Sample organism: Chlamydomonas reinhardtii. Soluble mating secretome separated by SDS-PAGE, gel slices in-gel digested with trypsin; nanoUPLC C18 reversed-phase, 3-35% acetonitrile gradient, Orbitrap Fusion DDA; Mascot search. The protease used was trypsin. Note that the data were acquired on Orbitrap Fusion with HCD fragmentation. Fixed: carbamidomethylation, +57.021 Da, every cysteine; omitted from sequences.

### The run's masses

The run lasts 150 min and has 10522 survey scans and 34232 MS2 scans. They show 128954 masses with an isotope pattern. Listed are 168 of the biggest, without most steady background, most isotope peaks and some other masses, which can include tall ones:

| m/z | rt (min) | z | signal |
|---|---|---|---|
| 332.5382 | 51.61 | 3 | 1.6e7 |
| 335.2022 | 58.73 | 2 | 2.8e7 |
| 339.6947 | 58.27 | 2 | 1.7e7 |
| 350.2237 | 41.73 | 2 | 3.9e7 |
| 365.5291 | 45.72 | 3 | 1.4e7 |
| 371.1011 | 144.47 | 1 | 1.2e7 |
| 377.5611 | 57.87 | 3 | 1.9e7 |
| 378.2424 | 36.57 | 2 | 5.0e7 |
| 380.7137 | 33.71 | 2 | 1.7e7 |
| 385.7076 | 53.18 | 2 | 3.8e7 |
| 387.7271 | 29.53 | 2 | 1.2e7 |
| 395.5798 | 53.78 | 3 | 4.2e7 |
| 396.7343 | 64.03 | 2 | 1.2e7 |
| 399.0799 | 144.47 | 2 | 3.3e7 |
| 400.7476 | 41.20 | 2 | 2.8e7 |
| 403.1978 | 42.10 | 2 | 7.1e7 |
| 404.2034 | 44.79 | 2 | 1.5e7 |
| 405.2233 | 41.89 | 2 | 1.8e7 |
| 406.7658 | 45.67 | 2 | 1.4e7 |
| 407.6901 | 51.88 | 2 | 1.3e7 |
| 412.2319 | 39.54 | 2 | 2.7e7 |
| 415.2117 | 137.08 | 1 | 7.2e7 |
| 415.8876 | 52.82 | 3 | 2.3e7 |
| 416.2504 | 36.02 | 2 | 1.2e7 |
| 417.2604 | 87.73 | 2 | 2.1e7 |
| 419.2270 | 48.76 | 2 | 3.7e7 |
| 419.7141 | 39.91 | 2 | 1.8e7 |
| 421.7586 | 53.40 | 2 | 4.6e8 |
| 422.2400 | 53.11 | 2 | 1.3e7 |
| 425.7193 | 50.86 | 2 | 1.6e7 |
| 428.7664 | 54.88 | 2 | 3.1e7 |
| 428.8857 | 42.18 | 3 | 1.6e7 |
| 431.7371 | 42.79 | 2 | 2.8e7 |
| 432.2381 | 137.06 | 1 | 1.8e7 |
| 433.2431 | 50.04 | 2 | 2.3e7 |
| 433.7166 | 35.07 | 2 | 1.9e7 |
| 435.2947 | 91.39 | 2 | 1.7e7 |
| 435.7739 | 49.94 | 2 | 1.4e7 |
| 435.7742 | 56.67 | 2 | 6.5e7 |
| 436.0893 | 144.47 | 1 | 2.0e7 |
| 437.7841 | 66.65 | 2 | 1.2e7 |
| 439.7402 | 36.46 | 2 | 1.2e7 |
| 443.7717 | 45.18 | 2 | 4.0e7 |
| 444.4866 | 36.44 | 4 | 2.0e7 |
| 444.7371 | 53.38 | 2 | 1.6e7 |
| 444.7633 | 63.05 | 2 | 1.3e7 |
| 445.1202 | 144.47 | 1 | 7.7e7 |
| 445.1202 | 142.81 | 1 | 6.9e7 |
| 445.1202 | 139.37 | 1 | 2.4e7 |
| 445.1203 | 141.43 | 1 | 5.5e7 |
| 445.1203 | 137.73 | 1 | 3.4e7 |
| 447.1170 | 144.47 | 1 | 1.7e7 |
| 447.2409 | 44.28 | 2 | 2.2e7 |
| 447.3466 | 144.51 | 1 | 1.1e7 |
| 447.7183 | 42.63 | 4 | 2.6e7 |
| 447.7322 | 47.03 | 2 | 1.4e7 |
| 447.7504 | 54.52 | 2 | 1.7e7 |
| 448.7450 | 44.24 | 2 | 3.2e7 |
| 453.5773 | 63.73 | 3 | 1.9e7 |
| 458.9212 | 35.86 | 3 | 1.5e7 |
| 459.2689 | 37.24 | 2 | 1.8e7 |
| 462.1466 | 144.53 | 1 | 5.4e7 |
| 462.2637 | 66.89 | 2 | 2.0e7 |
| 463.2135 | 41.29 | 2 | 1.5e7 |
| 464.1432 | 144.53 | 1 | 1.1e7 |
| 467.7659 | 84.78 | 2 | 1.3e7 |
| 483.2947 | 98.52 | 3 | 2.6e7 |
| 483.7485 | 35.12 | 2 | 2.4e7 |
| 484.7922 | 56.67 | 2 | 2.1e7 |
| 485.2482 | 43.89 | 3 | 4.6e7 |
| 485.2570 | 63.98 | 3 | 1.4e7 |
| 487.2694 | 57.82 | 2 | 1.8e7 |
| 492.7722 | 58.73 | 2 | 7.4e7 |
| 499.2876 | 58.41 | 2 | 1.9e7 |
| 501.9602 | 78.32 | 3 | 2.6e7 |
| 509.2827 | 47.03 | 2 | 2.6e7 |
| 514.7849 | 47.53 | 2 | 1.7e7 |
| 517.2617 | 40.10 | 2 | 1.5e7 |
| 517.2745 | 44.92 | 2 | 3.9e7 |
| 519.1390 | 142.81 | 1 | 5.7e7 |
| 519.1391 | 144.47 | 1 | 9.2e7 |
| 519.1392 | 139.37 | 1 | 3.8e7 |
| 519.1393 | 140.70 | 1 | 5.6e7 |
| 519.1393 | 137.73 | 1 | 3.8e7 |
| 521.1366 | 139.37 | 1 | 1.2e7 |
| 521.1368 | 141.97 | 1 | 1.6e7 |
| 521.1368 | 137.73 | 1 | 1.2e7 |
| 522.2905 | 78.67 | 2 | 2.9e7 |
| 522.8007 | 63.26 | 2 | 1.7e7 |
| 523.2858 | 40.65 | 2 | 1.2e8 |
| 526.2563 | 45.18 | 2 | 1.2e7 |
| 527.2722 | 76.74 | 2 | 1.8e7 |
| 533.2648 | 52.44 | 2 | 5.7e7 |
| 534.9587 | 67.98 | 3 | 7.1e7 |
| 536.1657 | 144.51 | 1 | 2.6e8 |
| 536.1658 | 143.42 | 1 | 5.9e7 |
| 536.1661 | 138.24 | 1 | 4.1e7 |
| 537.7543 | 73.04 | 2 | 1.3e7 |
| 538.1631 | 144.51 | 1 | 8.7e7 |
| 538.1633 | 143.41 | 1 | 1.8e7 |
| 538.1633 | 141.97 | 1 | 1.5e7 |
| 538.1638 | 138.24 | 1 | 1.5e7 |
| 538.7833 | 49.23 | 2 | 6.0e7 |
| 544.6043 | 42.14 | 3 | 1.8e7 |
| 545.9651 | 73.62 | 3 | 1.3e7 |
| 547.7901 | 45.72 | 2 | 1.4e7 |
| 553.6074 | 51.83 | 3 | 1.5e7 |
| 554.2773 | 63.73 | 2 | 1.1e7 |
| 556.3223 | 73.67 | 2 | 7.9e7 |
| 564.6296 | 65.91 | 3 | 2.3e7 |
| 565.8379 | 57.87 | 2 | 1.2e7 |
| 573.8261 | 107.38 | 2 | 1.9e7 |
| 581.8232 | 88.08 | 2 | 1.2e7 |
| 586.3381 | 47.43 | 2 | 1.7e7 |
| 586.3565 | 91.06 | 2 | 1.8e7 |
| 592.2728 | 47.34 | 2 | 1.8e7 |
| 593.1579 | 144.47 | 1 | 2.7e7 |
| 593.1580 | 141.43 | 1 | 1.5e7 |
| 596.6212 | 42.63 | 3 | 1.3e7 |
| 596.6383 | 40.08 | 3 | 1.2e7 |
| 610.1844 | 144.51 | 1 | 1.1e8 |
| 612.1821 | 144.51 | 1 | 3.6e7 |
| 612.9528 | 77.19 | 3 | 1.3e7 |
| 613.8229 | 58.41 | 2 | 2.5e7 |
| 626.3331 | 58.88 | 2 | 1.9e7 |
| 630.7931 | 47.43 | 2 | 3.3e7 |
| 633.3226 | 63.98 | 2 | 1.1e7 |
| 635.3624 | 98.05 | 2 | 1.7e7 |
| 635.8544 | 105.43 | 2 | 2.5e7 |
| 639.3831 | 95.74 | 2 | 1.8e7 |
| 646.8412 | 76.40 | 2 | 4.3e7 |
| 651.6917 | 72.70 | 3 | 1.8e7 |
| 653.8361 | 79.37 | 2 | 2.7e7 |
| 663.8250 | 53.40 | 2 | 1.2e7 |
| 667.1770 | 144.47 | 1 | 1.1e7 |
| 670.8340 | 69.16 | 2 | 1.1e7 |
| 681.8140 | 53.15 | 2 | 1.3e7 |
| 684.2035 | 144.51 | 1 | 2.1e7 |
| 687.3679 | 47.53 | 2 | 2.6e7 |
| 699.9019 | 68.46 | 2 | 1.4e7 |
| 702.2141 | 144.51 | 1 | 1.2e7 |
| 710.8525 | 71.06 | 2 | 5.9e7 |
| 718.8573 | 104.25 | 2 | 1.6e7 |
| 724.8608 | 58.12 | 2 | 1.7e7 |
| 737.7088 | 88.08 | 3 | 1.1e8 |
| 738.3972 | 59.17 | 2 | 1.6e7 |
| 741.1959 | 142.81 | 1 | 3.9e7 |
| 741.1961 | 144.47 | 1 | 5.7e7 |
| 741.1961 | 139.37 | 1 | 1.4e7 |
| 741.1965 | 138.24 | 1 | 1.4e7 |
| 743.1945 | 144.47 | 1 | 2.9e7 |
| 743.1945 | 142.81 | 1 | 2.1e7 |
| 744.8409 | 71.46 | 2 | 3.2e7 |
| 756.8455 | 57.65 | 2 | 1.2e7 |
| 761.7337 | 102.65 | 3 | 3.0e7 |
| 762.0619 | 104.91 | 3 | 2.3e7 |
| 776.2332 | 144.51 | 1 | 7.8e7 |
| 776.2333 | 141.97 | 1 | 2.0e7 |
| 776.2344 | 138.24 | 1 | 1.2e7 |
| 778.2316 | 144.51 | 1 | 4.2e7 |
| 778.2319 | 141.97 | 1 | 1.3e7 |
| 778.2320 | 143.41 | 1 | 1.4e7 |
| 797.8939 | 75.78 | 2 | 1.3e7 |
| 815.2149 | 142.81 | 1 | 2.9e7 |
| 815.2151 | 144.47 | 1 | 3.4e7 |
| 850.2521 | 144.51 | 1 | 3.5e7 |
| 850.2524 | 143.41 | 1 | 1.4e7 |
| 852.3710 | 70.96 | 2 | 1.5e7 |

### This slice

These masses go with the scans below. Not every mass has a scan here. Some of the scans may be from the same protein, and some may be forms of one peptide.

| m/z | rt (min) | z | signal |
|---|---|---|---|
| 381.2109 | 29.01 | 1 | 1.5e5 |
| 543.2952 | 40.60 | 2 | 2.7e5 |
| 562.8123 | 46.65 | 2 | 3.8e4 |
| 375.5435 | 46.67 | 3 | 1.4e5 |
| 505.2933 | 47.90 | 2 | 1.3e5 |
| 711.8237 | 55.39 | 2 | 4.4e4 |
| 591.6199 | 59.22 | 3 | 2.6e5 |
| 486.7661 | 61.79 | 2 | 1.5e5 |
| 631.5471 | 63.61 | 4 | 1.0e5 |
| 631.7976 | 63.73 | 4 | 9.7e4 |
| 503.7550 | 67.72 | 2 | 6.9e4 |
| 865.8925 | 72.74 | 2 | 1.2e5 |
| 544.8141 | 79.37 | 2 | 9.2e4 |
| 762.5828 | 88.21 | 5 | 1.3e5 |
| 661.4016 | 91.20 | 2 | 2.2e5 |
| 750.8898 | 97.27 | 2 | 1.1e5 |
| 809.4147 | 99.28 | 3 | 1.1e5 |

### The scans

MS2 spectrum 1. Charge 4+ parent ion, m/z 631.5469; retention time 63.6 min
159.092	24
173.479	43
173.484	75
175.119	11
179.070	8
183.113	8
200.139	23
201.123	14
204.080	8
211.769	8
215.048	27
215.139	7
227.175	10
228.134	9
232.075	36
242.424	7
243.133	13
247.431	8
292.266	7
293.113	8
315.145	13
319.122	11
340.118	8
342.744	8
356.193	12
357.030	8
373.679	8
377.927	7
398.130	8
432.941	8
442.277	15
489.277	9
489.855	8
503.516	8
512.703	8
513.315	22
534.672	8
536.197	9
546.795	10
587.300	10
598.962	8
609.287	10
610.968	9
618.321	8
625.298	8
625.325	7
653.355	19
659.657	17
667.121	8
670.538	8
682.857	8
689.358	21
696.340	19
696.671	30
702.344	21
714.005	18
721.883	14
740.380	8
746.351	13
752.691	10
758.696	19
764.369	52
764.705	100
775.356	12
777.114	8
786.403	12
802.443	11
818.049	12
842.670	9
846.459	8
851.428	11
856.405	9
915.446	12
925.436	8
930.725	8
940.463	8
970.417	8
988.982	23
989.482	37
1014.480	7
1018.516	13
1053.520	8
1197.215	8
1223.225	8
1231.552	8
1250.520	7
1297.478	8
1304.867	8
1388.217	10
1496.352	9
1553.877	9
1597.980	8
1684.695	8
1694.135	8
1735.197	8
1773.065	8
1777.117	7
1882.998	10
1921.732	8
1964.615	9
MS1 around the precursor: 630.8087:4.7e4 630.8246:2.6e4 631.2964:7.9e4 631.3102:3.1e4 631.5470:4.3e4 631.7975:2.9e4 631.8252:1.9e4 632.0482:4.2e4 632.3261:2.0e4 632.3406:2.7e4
Candidate peptides:
1. ACWQFEEEHGRPPAGAADAPAVR as its M+1 isotope (confidence 99%)
Peaks accounted for: y1 (175.119), y4 (442.277), y5 (513.315), y12^2 (546.795), y14^2 (653.355), y15^2 (721.883), y16^2 (786.403), y18^2 (915.446), y19^2 (988.982), y19^3 (659.657), y20^3 (702.344), y21^3 (764.369), b2 (232.075), a2 (204.080), imm W (159.092), y21^3+i (764.705), y19^2+i (989.482)

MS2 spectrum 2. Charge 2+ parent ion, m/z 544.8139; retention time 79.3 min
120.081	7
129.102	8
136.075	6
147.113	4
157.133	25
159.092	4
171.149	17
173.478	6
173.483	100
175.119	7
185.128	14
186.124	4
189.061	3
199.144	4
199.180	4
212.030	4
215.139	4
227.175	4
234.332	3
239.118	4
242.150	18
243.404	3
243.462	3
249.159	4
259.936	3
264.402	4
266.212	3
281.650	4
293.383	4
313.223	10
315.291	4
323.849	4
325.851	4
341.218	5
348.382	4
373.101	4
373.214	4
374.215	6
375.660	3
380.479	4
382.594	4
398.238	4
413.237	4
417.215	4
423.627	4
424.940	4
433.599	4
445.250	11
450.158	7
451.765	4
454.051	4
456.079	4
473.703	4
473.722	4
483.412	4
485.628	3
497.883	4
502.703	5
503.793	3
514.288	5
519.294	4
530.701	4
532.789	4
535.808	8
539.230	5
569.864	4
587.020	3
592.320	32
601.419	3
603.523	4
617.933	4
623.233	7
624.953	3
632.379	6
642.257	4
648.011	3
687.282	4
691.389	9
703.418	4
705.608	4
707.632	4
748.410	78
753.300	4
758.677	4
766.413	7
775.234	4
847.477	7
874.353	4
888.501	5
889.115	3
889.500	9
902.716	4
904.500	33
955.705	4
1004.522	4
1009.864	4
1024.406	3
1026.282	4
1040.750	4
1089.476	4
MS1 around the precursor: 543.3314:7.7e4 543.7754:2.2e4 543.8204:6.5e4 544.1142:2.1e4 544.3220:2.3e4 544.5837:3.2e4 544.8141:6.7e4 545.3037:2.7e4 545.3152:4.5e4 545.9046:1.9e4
Candidate peptides:
1. ALGVGVFAGAAR (confidence 99%)
Peaks accounted for: y1 (175.119), y4 (374.215), y5 (445.250), y6 (592.320), y7 (691.389), y8 (748.410), y9 (847.477), y10 (904.500), b2 (185.128), b3 (242.150), b4 (341.218), b5 (398.238), a2 (157.133), a4 (313.223), prec-H2O^2 (535.808), imm F (120.081)

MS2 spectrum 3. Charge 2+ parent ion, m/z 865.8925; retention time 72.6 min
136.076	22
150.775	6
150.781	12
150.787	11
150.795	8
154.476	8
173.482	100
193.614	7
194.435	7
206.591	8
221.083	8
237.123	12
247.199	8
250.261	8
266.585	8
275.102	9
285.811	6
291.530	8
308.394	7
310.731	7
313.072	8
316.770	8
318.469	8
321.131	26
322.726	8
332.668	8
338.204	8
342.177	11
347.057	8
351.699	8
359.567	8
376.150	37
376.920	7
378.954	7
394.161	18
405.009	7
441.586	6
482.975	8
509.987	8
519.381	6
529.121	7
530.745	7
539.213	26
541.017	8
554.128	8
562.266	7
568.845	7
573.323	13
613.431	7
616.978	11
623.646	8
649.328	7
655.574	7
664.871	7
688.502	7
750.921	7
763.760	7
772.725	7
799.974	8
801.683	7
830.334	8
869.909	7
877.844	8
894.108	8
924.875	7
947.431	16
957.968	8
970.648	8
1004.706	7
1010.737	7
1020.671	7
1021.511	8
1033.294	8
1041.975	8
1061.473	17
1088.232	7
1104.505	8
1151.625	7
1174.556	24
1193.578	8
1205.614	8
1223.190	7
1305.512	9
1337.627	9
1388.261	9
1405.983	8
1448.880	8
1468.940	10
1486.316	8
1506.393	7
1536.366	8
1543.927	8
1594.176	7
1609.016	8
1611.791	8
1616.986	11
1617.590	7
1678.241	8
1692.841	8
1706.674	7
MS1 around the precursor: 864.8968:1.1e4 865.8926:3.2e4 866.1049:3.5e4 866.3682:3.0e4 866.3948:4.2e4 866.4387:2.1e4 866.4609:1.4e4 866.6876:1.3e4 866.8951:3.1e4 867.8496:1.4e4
Candidate peptides:
1. [+42.0106]-SYTYLNDDGSPETVK (confidence 90%)
Peaks accounted for: y5 (573.323), y9 (947.431), y10 (1061.473), y11 (1174.556), y12 (1337.627), b3 (394.161), b2-H2O (275.102), b3-H2O (376.150), b4-H2O (539.213), imm Y (136.076)

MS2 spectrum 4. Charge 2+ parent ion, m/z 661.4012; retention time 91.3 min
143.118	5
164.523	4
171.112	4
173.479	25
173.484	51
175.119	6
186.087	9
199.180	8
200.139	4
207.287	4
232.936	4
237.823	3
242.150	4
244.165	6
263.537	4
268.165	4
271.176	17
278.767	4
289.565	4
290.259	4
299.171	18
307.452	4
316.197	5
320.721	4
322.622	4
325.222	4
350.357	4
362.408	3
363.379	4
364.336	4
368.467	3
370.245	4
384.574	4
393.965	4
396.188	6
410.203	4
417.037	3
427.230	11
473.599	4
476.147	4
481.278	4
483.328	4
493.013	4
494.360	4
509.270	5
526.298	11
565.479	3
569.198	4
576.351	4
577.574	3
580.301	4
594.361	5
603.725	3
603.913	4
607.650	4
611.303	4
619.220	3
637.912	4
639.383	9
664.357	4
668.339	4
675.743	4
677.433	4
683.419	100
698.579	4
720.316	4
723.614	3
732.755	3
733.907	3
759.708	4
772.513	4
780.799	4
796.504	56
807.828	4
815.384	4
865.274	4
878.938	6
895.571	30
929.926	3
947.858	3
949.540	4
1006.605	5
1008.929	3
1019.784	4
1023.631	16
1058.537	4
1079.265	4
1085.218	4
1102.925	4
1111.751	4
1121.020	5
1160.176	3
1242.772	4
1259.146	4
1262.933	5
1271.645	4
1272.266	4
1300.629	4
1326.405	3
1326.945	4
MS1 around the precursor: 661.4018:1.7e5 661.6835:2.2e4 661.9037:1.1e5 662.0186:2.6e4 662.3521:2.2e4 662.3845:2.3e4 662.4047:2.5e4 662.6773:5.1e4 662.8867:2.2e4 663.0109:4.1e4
Candidate peptides:
1. AGGLQVLPAVIQR (confidence 99%)
Peaks accounted for: y1 (175.119), y6 (683.419), y7 (796.504), y8 (895.571), y9 (1023.631), b3 (186.087), b4 (299.171), b5 (427.230), b6 (526.298), b7 (639.383), y9-NH3 (1006.605), b5-NH3 (410.203), b6-NH3 (509.270), a4 (271.176), internal PAV (268.165)

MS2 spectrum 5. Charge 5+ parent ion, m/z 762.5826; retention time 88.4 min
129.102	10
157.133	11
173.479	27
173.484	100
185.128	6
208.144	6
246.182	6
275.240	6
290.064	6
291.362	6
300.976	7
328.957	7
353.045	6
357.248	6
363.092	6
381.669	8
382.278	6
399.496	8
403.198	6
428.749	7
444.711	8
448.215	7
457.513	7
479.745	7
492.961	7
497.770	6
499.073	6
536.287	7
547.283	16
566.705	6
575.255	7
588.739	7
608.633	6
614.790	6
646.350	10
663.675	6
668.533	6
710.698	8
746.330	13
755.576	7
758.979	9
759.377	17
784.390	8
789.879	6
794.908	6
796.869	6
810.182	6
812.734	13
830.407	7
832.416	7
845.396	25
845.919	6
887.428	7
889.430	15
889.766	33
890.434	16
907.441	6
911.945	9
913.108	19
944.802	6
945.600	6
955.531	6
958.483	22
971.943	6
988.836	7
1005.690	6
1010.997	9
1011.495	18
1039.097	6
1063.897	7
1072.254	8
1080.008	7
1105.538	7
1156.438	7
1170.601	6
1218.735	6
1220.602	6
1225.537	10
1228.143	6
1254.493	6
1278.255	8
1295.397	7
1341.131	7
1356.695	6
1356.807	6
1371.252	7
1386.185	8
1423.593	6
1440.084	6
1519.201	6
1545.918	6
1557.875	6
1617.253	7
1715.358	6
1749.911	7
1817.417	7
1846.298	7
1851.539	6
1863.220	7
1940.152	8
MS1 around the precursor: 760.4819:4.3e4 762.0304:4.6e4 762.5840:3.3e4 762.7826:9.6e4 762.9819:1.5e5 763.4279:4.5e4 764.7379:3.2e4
Candidate peptides: unassigned

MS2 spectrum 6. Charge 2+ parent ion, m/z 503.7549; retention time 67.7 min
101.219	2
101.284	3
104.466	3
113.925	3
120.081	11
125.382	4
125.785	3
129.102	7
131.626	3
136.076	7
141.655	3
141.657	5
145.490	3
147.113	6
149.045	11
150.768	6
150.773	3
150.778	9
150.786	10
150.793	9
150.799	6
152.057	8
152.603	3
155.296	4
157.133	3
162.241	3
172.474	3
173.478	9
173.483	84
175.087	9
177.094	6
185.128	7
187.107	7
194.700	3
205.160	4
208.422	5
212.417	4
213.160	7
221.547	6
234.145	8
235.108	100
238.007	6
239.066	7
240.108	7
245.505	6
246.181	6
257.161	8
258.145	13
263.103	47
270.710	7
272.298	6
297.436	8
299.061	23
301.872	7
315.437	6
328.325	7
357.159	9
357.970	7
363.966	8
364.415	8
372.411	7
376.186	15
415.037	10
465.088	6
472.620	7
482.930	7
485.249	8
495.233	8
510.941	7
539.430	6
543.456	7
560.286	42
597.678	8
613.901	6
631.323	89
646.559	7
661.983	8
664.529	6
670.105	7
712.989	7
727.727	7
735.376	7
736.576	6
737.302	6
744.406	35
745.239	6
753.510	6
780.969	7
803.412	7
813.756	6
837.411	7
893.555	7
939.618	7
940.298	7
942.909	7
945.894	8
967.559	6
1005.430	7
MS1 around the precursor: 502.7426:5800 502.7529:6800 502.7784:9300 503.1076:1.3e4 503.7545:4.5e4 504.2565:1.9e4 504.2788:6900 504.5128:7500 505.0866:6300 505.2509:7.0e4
Candidate peptides:
1. DFLAGPMQK (confidence 99%)
Peaks accounted for: y1 (147.113), y5 (560.286), y6 (631.323), y7 (744.406), b2 (263.103), b3 (376.186), y1-H2O (129.102), y2-H2O (257.161), y2-NH3 (258.145), a2 (235.108), internal PMQ (357.159), imm F (120.081)

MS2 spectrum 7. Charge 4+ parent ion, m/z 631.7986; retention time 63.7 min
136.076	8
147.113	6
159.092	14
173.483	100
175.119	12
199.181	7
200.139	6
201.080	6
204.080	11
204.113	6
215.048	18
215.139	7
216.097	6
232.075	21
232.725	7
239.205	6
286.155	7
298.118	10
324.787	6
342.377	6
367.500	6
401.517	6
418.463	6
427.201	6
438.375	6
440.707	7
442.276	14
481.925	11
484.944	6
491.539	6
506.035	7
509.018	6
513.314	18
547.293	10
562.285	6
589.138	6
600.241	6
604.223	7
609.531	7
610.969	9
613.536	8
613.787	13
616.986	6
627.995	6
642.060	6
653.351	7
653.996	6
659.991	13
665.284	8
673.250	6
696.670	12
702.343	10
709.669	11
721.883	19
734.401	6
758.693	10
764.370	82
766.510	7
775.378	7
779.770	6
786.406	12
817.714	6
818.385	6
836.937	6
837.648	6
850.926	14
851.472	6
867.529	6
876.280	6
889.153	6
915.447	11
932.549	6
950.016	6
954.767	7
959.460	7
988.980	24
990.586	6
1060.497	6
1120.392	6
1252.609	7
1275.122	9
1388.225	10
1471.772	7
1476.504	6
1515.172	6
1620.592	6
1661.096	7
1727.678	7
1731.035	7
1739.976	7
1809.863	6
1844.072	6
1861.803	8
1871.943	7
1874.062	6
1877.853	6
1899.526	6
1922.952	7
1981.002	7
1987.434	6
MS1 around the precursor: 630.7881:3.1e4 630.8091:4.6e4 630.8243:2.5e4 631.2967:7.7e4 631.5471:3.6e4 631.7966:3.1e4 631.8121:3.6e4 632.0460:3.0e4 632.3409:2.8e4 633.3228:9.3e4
Candidate peptides:
1. ACWQFEEEHGRPPAGAADAPAVR as its M+2 isotope (confidence 99%)
Peaks accounted for: y1 (175.119), y4 (442.276), y5 (513.314), y14^2 (653.351), y15^2 (721.883), y16^2 (786.406), y17^2 (850.926), y18^2 (915.447), y19^2 (988.980), y20^3 (702.343), y21^3 (764.370), y22^3 (817.714), y22^4 (613.536), b2 (232.075), a2 (204.080), imm W (159.092), y22^4+i (613.787)

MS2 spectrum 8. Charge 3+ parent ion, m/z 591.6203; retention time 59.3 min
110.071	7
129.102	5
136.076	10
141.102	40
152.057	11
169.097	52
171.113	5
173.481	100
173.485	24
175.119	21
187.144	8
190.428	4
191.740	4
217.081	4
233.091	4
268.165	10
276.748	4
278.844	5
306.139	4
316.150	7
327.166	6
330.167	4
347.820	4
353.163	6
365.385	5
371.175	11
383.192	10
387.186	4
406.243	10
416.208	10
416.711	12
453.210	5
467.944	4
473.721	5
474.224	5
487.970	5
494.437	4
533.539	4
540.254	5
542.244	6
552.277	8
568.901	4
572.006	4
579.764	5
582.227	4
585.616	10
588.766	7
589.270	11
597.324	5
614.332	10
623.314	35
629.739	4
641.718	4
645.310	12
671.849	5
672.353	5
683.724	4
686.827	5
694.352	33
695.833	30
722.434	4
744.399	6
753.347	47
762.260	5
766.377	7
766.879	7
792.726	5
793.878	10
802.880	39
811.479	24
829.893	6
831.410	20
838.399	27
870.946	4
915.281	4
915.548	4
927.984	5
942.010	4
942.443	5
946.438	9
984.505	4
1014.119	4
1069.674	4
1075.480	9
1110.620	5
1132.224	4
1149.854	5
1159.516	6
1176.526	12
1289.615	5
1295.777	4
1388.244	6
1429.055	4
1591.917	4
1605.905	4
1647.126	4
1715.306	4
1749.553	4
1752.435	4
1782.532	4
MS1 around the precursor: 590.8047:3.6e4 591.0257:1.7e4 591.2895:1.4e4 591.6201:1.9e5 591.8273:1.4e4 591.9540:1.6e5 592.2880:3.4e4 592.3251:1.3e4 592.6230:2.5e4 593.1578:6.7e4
Candidate peptides:
1. PAVDTLTEDHAAVYDR (confidence 99%)
Peaks accounted for: y1 (175.119), y3 (453.210), y4 (552.277), y5 (623.314), y6 (694.352), y7 (831.410), y7^2 (416.208), y8 (946.438), y8^2 (473.721), y9 (1075.480), y10 (1176.526), y10^2 (588.766), y11 (1289.615), y11^2 (645.310), y12^2 (695.833), y13^2 (753.347), y14^2 (802.880), y15^2 (838.399), b2 (169.097), b3 (268.165), b4 (383.192), b6 (597.324), b9 (942.443), b10^2 (540.254), y10-H2O^2 (579.764), y12-H2O^2 (686.827), y14-H2O^2 (793.878), y15-NH3^2 (829.893), a2 (141.102), prec-H2O^3 (585.616), internal AV (171.113), internal DT (217.081), internal VDT (316.150), internal DTL (330.167), internal AVDT (387.186), imm H (110.071), imm Y (136.076), y8^2+i (474.224), y10^2+i (589.270)

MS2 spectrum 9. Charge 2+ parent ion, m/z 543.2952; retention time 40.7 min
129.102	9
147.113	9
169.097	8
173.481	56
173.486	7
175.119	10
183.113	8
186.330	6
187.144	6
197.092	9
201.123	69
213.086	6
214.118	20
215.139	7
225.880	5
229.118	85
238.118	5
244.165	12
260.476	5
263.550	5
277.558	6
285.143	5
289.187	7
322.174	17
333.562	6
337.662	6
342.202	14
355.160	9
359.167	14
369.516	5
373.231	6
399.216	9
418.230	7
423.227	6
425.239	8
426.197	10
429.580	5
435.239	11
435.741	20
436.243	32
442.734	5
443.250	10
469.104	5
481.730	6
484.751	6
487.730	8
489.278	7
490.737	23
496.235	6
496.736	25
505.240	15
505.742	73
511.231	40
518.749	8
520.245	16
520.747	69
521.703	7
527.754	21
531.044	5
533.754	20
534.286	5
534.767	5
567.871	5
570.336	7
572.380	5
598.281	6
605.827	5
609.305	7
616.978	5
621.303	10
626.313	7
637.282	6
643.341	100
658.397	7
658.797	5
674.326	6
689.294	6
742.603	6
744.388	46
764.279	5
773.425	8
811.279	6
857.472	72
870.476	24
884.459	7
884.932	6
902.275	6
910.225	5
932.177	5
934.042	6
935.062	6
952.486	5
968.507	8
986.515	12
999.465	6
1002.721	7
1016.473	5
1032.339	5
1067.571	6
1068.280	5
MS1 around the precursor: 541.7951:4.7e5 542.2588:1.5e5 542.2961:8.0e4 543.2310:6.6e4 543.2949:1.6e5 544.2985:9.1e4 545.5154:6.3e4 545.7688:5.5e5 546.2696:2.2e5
Candidate peptides:
1. VELTPQEAAK (confidence 99%)
Peaks accounted for: y1 (147.113), y3 (289.187), y4 (418.230), y6 (643.341), y6^2 (322.174), y7 (744.388), y8 (857.472), y9 (986.515), b2 (229.118), b3 (342.202), b4 (443.250), y1-H2O (129.102), y6-NH3 (626.313), y9-H2O (968.507), y9-H2O^2 (484.751), b4-H2O (425.239), a2 (201.123), prec-H2O^2 (534.286), internal PQE (355.160), internal PQEA (426.197)

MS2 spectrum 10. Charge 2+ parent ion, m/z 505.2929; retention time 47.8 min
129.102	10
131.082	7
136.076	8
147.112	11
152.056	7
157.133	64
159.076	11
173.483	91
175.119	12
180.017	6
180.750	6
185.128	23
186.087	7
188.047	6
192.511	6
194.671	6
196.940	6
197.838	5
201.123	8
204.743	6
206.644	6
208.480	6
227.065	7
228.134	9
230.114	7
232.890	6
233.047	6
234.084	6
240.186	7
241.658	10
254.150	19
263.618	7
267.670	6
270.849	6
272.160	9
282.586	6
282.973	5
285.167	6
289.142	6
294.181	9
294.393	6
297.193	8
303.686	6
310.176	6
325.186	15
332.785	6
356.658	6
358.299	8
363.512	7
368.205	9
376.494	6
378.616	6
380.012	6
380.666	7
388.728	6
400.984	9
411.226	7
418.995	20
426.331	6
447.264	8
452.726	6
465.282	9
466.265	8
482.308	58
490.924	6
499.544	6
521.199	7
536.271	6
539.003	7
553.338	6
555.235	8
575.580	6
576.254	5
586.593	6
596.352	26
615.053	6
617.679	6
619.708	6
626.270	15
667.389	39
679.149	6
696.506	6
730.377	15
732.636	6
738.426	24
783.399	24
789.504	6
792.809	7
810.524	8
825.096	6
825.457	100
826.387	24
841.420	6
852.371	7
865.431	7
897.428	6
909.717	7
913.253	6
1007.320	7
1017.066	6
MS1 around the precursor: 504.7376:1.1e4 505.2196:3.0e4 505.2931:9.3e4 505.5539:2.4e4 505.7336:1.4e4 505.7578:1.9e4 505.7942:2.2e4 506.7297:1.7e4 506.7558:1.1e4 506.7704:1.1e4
Candidate peptides:
1. ALSAANPPLR (confidence 99%)
Peaks accounted for: y1 (175.119), y4 (482.308), y5 (596.352), y6 (667.389), y7 (738.426), y8 (825.457), b2 (185.128), b3 (272.160), y4-NH3 (465.282), b3-H2O (254.150), b4-H2O (325.186), a2 (157.133), internal SAA (230.114)

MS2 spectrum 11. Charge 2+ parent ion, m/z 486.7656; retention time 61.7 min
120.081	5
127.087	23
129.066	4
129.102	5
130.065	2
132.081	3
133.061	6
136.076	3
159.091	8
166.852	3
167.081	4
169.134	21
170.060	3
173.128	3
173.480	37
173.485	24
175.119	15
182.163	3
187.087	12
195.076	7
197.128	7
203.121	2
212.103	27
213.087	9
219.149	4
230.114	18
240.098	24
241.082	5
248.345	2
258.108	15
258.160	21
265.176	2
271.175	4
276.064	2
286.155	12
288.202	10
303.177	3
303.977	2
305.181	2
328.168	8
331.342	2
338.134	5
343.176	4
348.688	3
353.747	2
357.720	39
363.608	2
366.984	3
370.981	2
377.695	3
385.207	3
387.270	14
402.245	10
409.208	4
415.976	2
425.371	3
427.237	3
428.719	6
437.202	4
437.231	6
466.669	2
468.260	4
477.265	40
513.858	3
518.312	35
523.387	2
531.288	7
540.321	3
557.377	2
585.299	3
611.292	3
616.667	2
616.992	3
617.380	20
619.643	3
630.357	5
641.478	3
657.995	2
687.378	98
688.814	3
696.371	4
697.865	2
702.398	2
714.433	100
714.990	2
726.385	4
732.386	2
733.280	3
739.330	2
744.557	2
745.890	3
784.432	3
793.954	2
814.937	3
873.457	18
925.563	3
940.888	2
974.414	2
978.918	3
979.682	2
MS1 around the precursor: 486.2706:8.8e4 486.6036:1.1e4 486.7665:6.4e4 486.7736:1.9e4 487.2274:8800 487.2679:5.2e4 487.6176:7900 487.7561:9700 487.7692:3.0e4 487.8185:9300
Candidate peptides:
1. VWGVEVQR (confidence 99%)
Peaks accounted for: y1 (175.119), y2 (303.177), y3 (402.245), y4 (531.288), y5 (630.357), y6 (687.378), y7 (873.457), y7^2 (437.231), b2 (286.155), b3 (343.176), y7-NH3^2 (428.719), a2 (258.160), internal GVEV (385.207), imm W (159.091)
Another precursor seems to contribute: QEPVMVLR [z=2] - b2 (258.108), y2 (288.202), y3 (387.270), y4 (518.312), y5 (617.380), y6 (714.433)

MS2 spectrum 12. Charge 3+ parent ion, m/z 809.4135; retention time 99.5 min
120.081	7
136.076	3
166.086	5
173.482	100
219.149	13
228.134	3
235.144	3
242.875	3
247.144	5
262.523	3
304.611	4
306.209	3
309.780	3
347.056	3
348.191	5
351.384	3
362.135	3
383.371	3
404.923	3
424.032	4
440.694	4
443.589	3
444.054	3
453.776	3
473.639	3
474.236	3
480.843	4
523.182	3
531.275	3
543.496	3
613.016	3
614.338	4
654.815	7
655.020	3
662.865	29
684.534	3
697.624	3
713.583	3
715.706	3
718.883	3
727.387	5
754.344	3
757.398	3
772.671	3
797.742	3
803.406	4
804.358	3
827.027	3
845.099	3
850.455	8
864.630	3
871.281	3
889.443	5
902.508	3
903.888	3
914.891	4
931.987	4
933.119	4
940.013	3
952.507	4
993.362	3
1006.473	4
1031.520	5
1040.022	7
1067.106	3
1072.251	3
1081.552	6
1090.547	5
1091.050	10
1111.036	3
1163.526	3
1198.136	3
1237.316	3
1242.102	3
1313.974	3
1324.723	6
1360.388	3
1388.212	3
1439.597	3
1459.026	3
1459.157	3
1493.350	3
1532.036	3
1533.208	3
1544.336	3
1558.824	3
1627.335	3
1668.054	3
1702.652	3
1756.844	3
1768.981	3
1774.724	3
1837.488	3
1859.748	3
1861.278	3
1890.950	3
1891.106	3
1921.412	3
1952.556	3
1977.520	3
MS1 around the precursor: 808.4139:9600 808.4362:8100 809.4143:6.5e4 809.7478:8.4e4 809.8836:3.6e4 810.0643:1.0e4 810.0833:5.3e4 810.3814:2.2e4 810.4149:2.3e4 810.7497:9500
Candidate peptides:
1. VFTDTYFVEPPLDKDTAQLAR (confidence 90%)
Peaks accounted for: y8 (902.508), y11^2 (614.338), y12 (1324.723), y12^2 (662.865), y13^2 (727.387), y15^2 (850.455), y16^2 (931.987), y18^2 (1040.022), y19^2 (1090.547), b2 (247.144), b3 (348.191), b19^2 (1091.050), y18-NH3^2 (1031.520), y19-H2O^2 (1081.552), a2 (219.149), prec-H2O^3 (803.406), imm F (120.081), imm Y (136.076)

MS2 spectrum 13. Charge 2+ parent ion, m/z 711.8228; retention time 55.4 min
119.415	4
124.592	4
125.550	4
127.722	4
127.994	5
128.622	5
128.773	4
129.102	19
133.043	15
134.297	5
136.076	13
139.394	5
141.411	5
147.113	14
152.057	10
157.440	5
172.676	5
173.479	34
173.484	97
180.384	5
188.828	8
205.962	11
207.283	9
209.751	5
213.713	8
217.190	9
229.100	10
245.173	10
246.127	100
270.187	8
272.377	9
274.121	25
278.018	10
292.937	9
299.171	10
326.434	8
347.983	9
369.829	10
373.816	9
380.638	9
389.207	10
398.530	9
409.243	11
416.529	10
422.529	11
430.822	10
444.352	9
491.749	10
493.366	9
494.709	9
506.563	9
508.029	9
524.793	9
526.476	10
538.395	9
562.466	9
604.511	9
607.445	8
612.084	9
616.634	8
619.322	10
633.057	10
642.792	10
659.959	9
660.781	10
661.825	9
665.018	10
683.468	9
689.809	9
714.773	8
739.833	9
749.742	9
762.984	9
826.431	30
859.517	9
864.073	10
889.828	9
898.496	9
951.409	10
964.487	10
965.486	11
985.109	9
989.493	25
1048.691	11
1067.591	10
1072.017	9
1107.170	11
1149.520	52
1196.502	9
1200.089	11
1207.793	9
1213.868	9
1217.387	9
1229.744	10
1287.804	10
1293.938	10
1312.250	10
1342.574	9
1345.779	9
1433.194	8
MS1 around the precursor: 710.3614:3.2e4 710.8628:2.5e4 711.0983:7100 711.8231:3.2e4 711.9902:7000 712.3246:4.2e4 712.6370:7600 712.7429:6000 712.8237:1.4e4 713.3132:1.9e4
Candidate peptides:
1. CICYSTTQYVK (confidence 99%)
Peaks accounted for: y1 (147.113), y3 (409.243), y7 (826.431), y8 (989.493), y9 (1149.520), b2 (274.121), y1-H2O (129.102), a1 (133.043), a2 (246.127), imm Y (136.076)

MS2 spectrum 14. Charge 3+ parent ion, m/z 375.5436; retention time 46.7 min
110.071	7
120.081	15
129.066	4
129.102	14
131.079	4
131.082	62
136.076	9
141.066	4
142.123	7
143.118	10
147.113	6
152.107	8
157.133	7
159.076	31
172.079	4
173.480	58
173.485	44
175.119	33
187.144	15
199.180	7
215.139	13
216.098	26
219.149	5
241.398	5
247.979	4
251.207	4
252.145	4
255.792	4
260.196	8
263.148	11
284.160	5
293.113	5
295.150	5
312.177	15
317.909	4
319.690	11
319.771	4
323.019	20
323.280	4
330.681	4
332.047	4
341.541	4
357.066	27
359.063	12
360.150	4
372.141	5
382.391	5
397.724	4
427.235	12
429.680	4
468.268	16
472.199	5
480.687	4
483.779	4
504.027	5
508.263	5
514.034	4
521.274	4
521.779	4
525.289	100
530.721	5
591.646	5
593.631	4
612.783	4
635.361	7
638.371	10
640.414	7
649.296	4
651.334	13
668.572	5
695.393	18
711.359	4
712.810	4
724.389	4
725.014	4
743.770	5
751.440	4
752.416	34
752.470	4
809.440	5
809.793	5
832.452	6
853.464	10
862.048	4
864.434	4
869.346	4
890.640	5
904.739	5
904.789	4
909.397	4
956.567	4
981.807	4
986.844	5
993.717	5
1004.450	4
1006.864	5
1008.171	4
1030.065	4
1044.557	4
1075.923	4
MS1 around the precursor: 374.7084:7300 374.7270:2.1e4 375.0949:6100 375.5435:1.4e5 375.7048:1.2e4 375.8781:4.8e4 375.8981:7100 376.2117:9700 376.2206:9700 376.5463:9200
Candidate peptides:
1. SALTGGLGGVHR (confidence 99%)
Peaks accounted for: y1 (175.119), y2 (312.177), y4 (468.268), y5 (525.289), y5^2 (263.148), y6 (638.371), y6^2 (319.690), y7 (695.393), y8 (752.416), y9 (853.464), y9^2 (427.235), y10^2 (483.779), b2 (159.076), y2-NH3 (295.150), y5-NH3 (508.263), b2-H2O (141.066), a2 (131.082), internal TGG (216.098), imm H (110.071)

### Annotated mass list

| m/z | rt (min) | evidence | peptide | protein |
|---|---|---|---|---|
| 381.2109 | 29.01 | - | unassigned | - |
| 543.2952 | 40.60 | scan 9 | VELTPQEAAK | Putative D-lactate dehydrogenase (B0LUZ5) |
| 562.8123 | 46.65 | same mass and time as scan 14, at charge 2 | SALTGGLGGVHR | THIF-type NAD/FAD binding fold domain-containing protein (A0A2K3DFH6) |
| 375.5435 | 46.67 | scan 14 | SALTGGLGGVHR | THIF-type NAD/FAD binding fold domain-containing protein (A0A2K3DFH6) |
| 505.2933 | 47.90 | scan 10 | ALSAANPPLR | THIF-type NAD/FAD binding fold domain-containing protein (A0A2K3DFH6) |
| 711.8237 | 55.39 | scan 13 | CICYSTTQYVK | Putative D-lactate dehydrogenase (B0LUZ5) |
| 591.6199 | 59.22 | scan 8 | PAVDTLTEDHAAVYDR | THIF-type NAD/FAD binding fold domain-containing protein (A0A2K3DFH6) |
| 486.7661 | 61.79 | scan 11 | VWGVEVQR | THIF-type NAD/FAD binding fold domain-containing protein (A0A2K3DFH6) |
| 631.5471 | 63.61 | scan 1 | ACWQFEEEHGRPPAGAADAPAVR as its M+1 isotope | THIF-type NAD/FAD binding fold domain-containing protein (A0A2K3DFH6) |
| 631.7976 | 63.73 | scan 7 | ACWQFEEEHGRPPAGAADAPAVR as its M+2 isotope | THIF-type NAD/FAD binding fold domain-containing protein (A0A2K3DFH6) |
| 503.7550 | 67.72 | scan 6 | DFLAGPMQK | Putative D-lactate dehydrogenase (B0LUZ5) |
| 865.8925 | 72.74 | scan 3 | [+42.0106]-SYTYLNDDGSPETVK | V-type proton ATPase subunit H (A8HQ97) |
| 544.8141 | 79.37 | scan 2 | ALGVGVFAGAAR | THIF-type NAD/FAD binding fold domain-containing protein (A0A2K3DFH6) |
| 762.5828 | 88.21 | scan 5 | unassigned | - |
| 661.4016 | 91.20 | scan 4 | AGGLQVLPAVIQR | V-type proton ATPase subunit H (A8HQ97) |
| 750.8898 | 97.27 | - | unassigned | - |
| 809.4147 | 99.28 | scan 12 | VFTDTYFVEPPLDKDTAQLAR | Putative D-lactate dehydrogenase (B0LUZ5) |

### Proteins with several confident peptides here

- Scans 1, 2, 7, 8, 10, 11 and 14: 6 peptides of THIF-type NAD/FAD binding fold domain-containing protein (CHLRE_09g408550v5, A0A2K3DFH6). These scans cover residues 3-18, 22-29, 178-189, 227-238, 249-271 and 362-371 of its 391 residues.
- Scans 3 and 4: 2 peptides of V-type proton ATPase subunit H (CHLRE_01g027800v5, A8HQ97). These scans cover residues 2-16 and 214-226 of its 463 residues.
- Scans 6, 9, 12 and 13: 4 peptides of Putative D-lactate dehydrogenase (CHLRE_07g324550v5, B0LUZ5). These scans cover residues 65-74 and 80-120 of its 421 residues.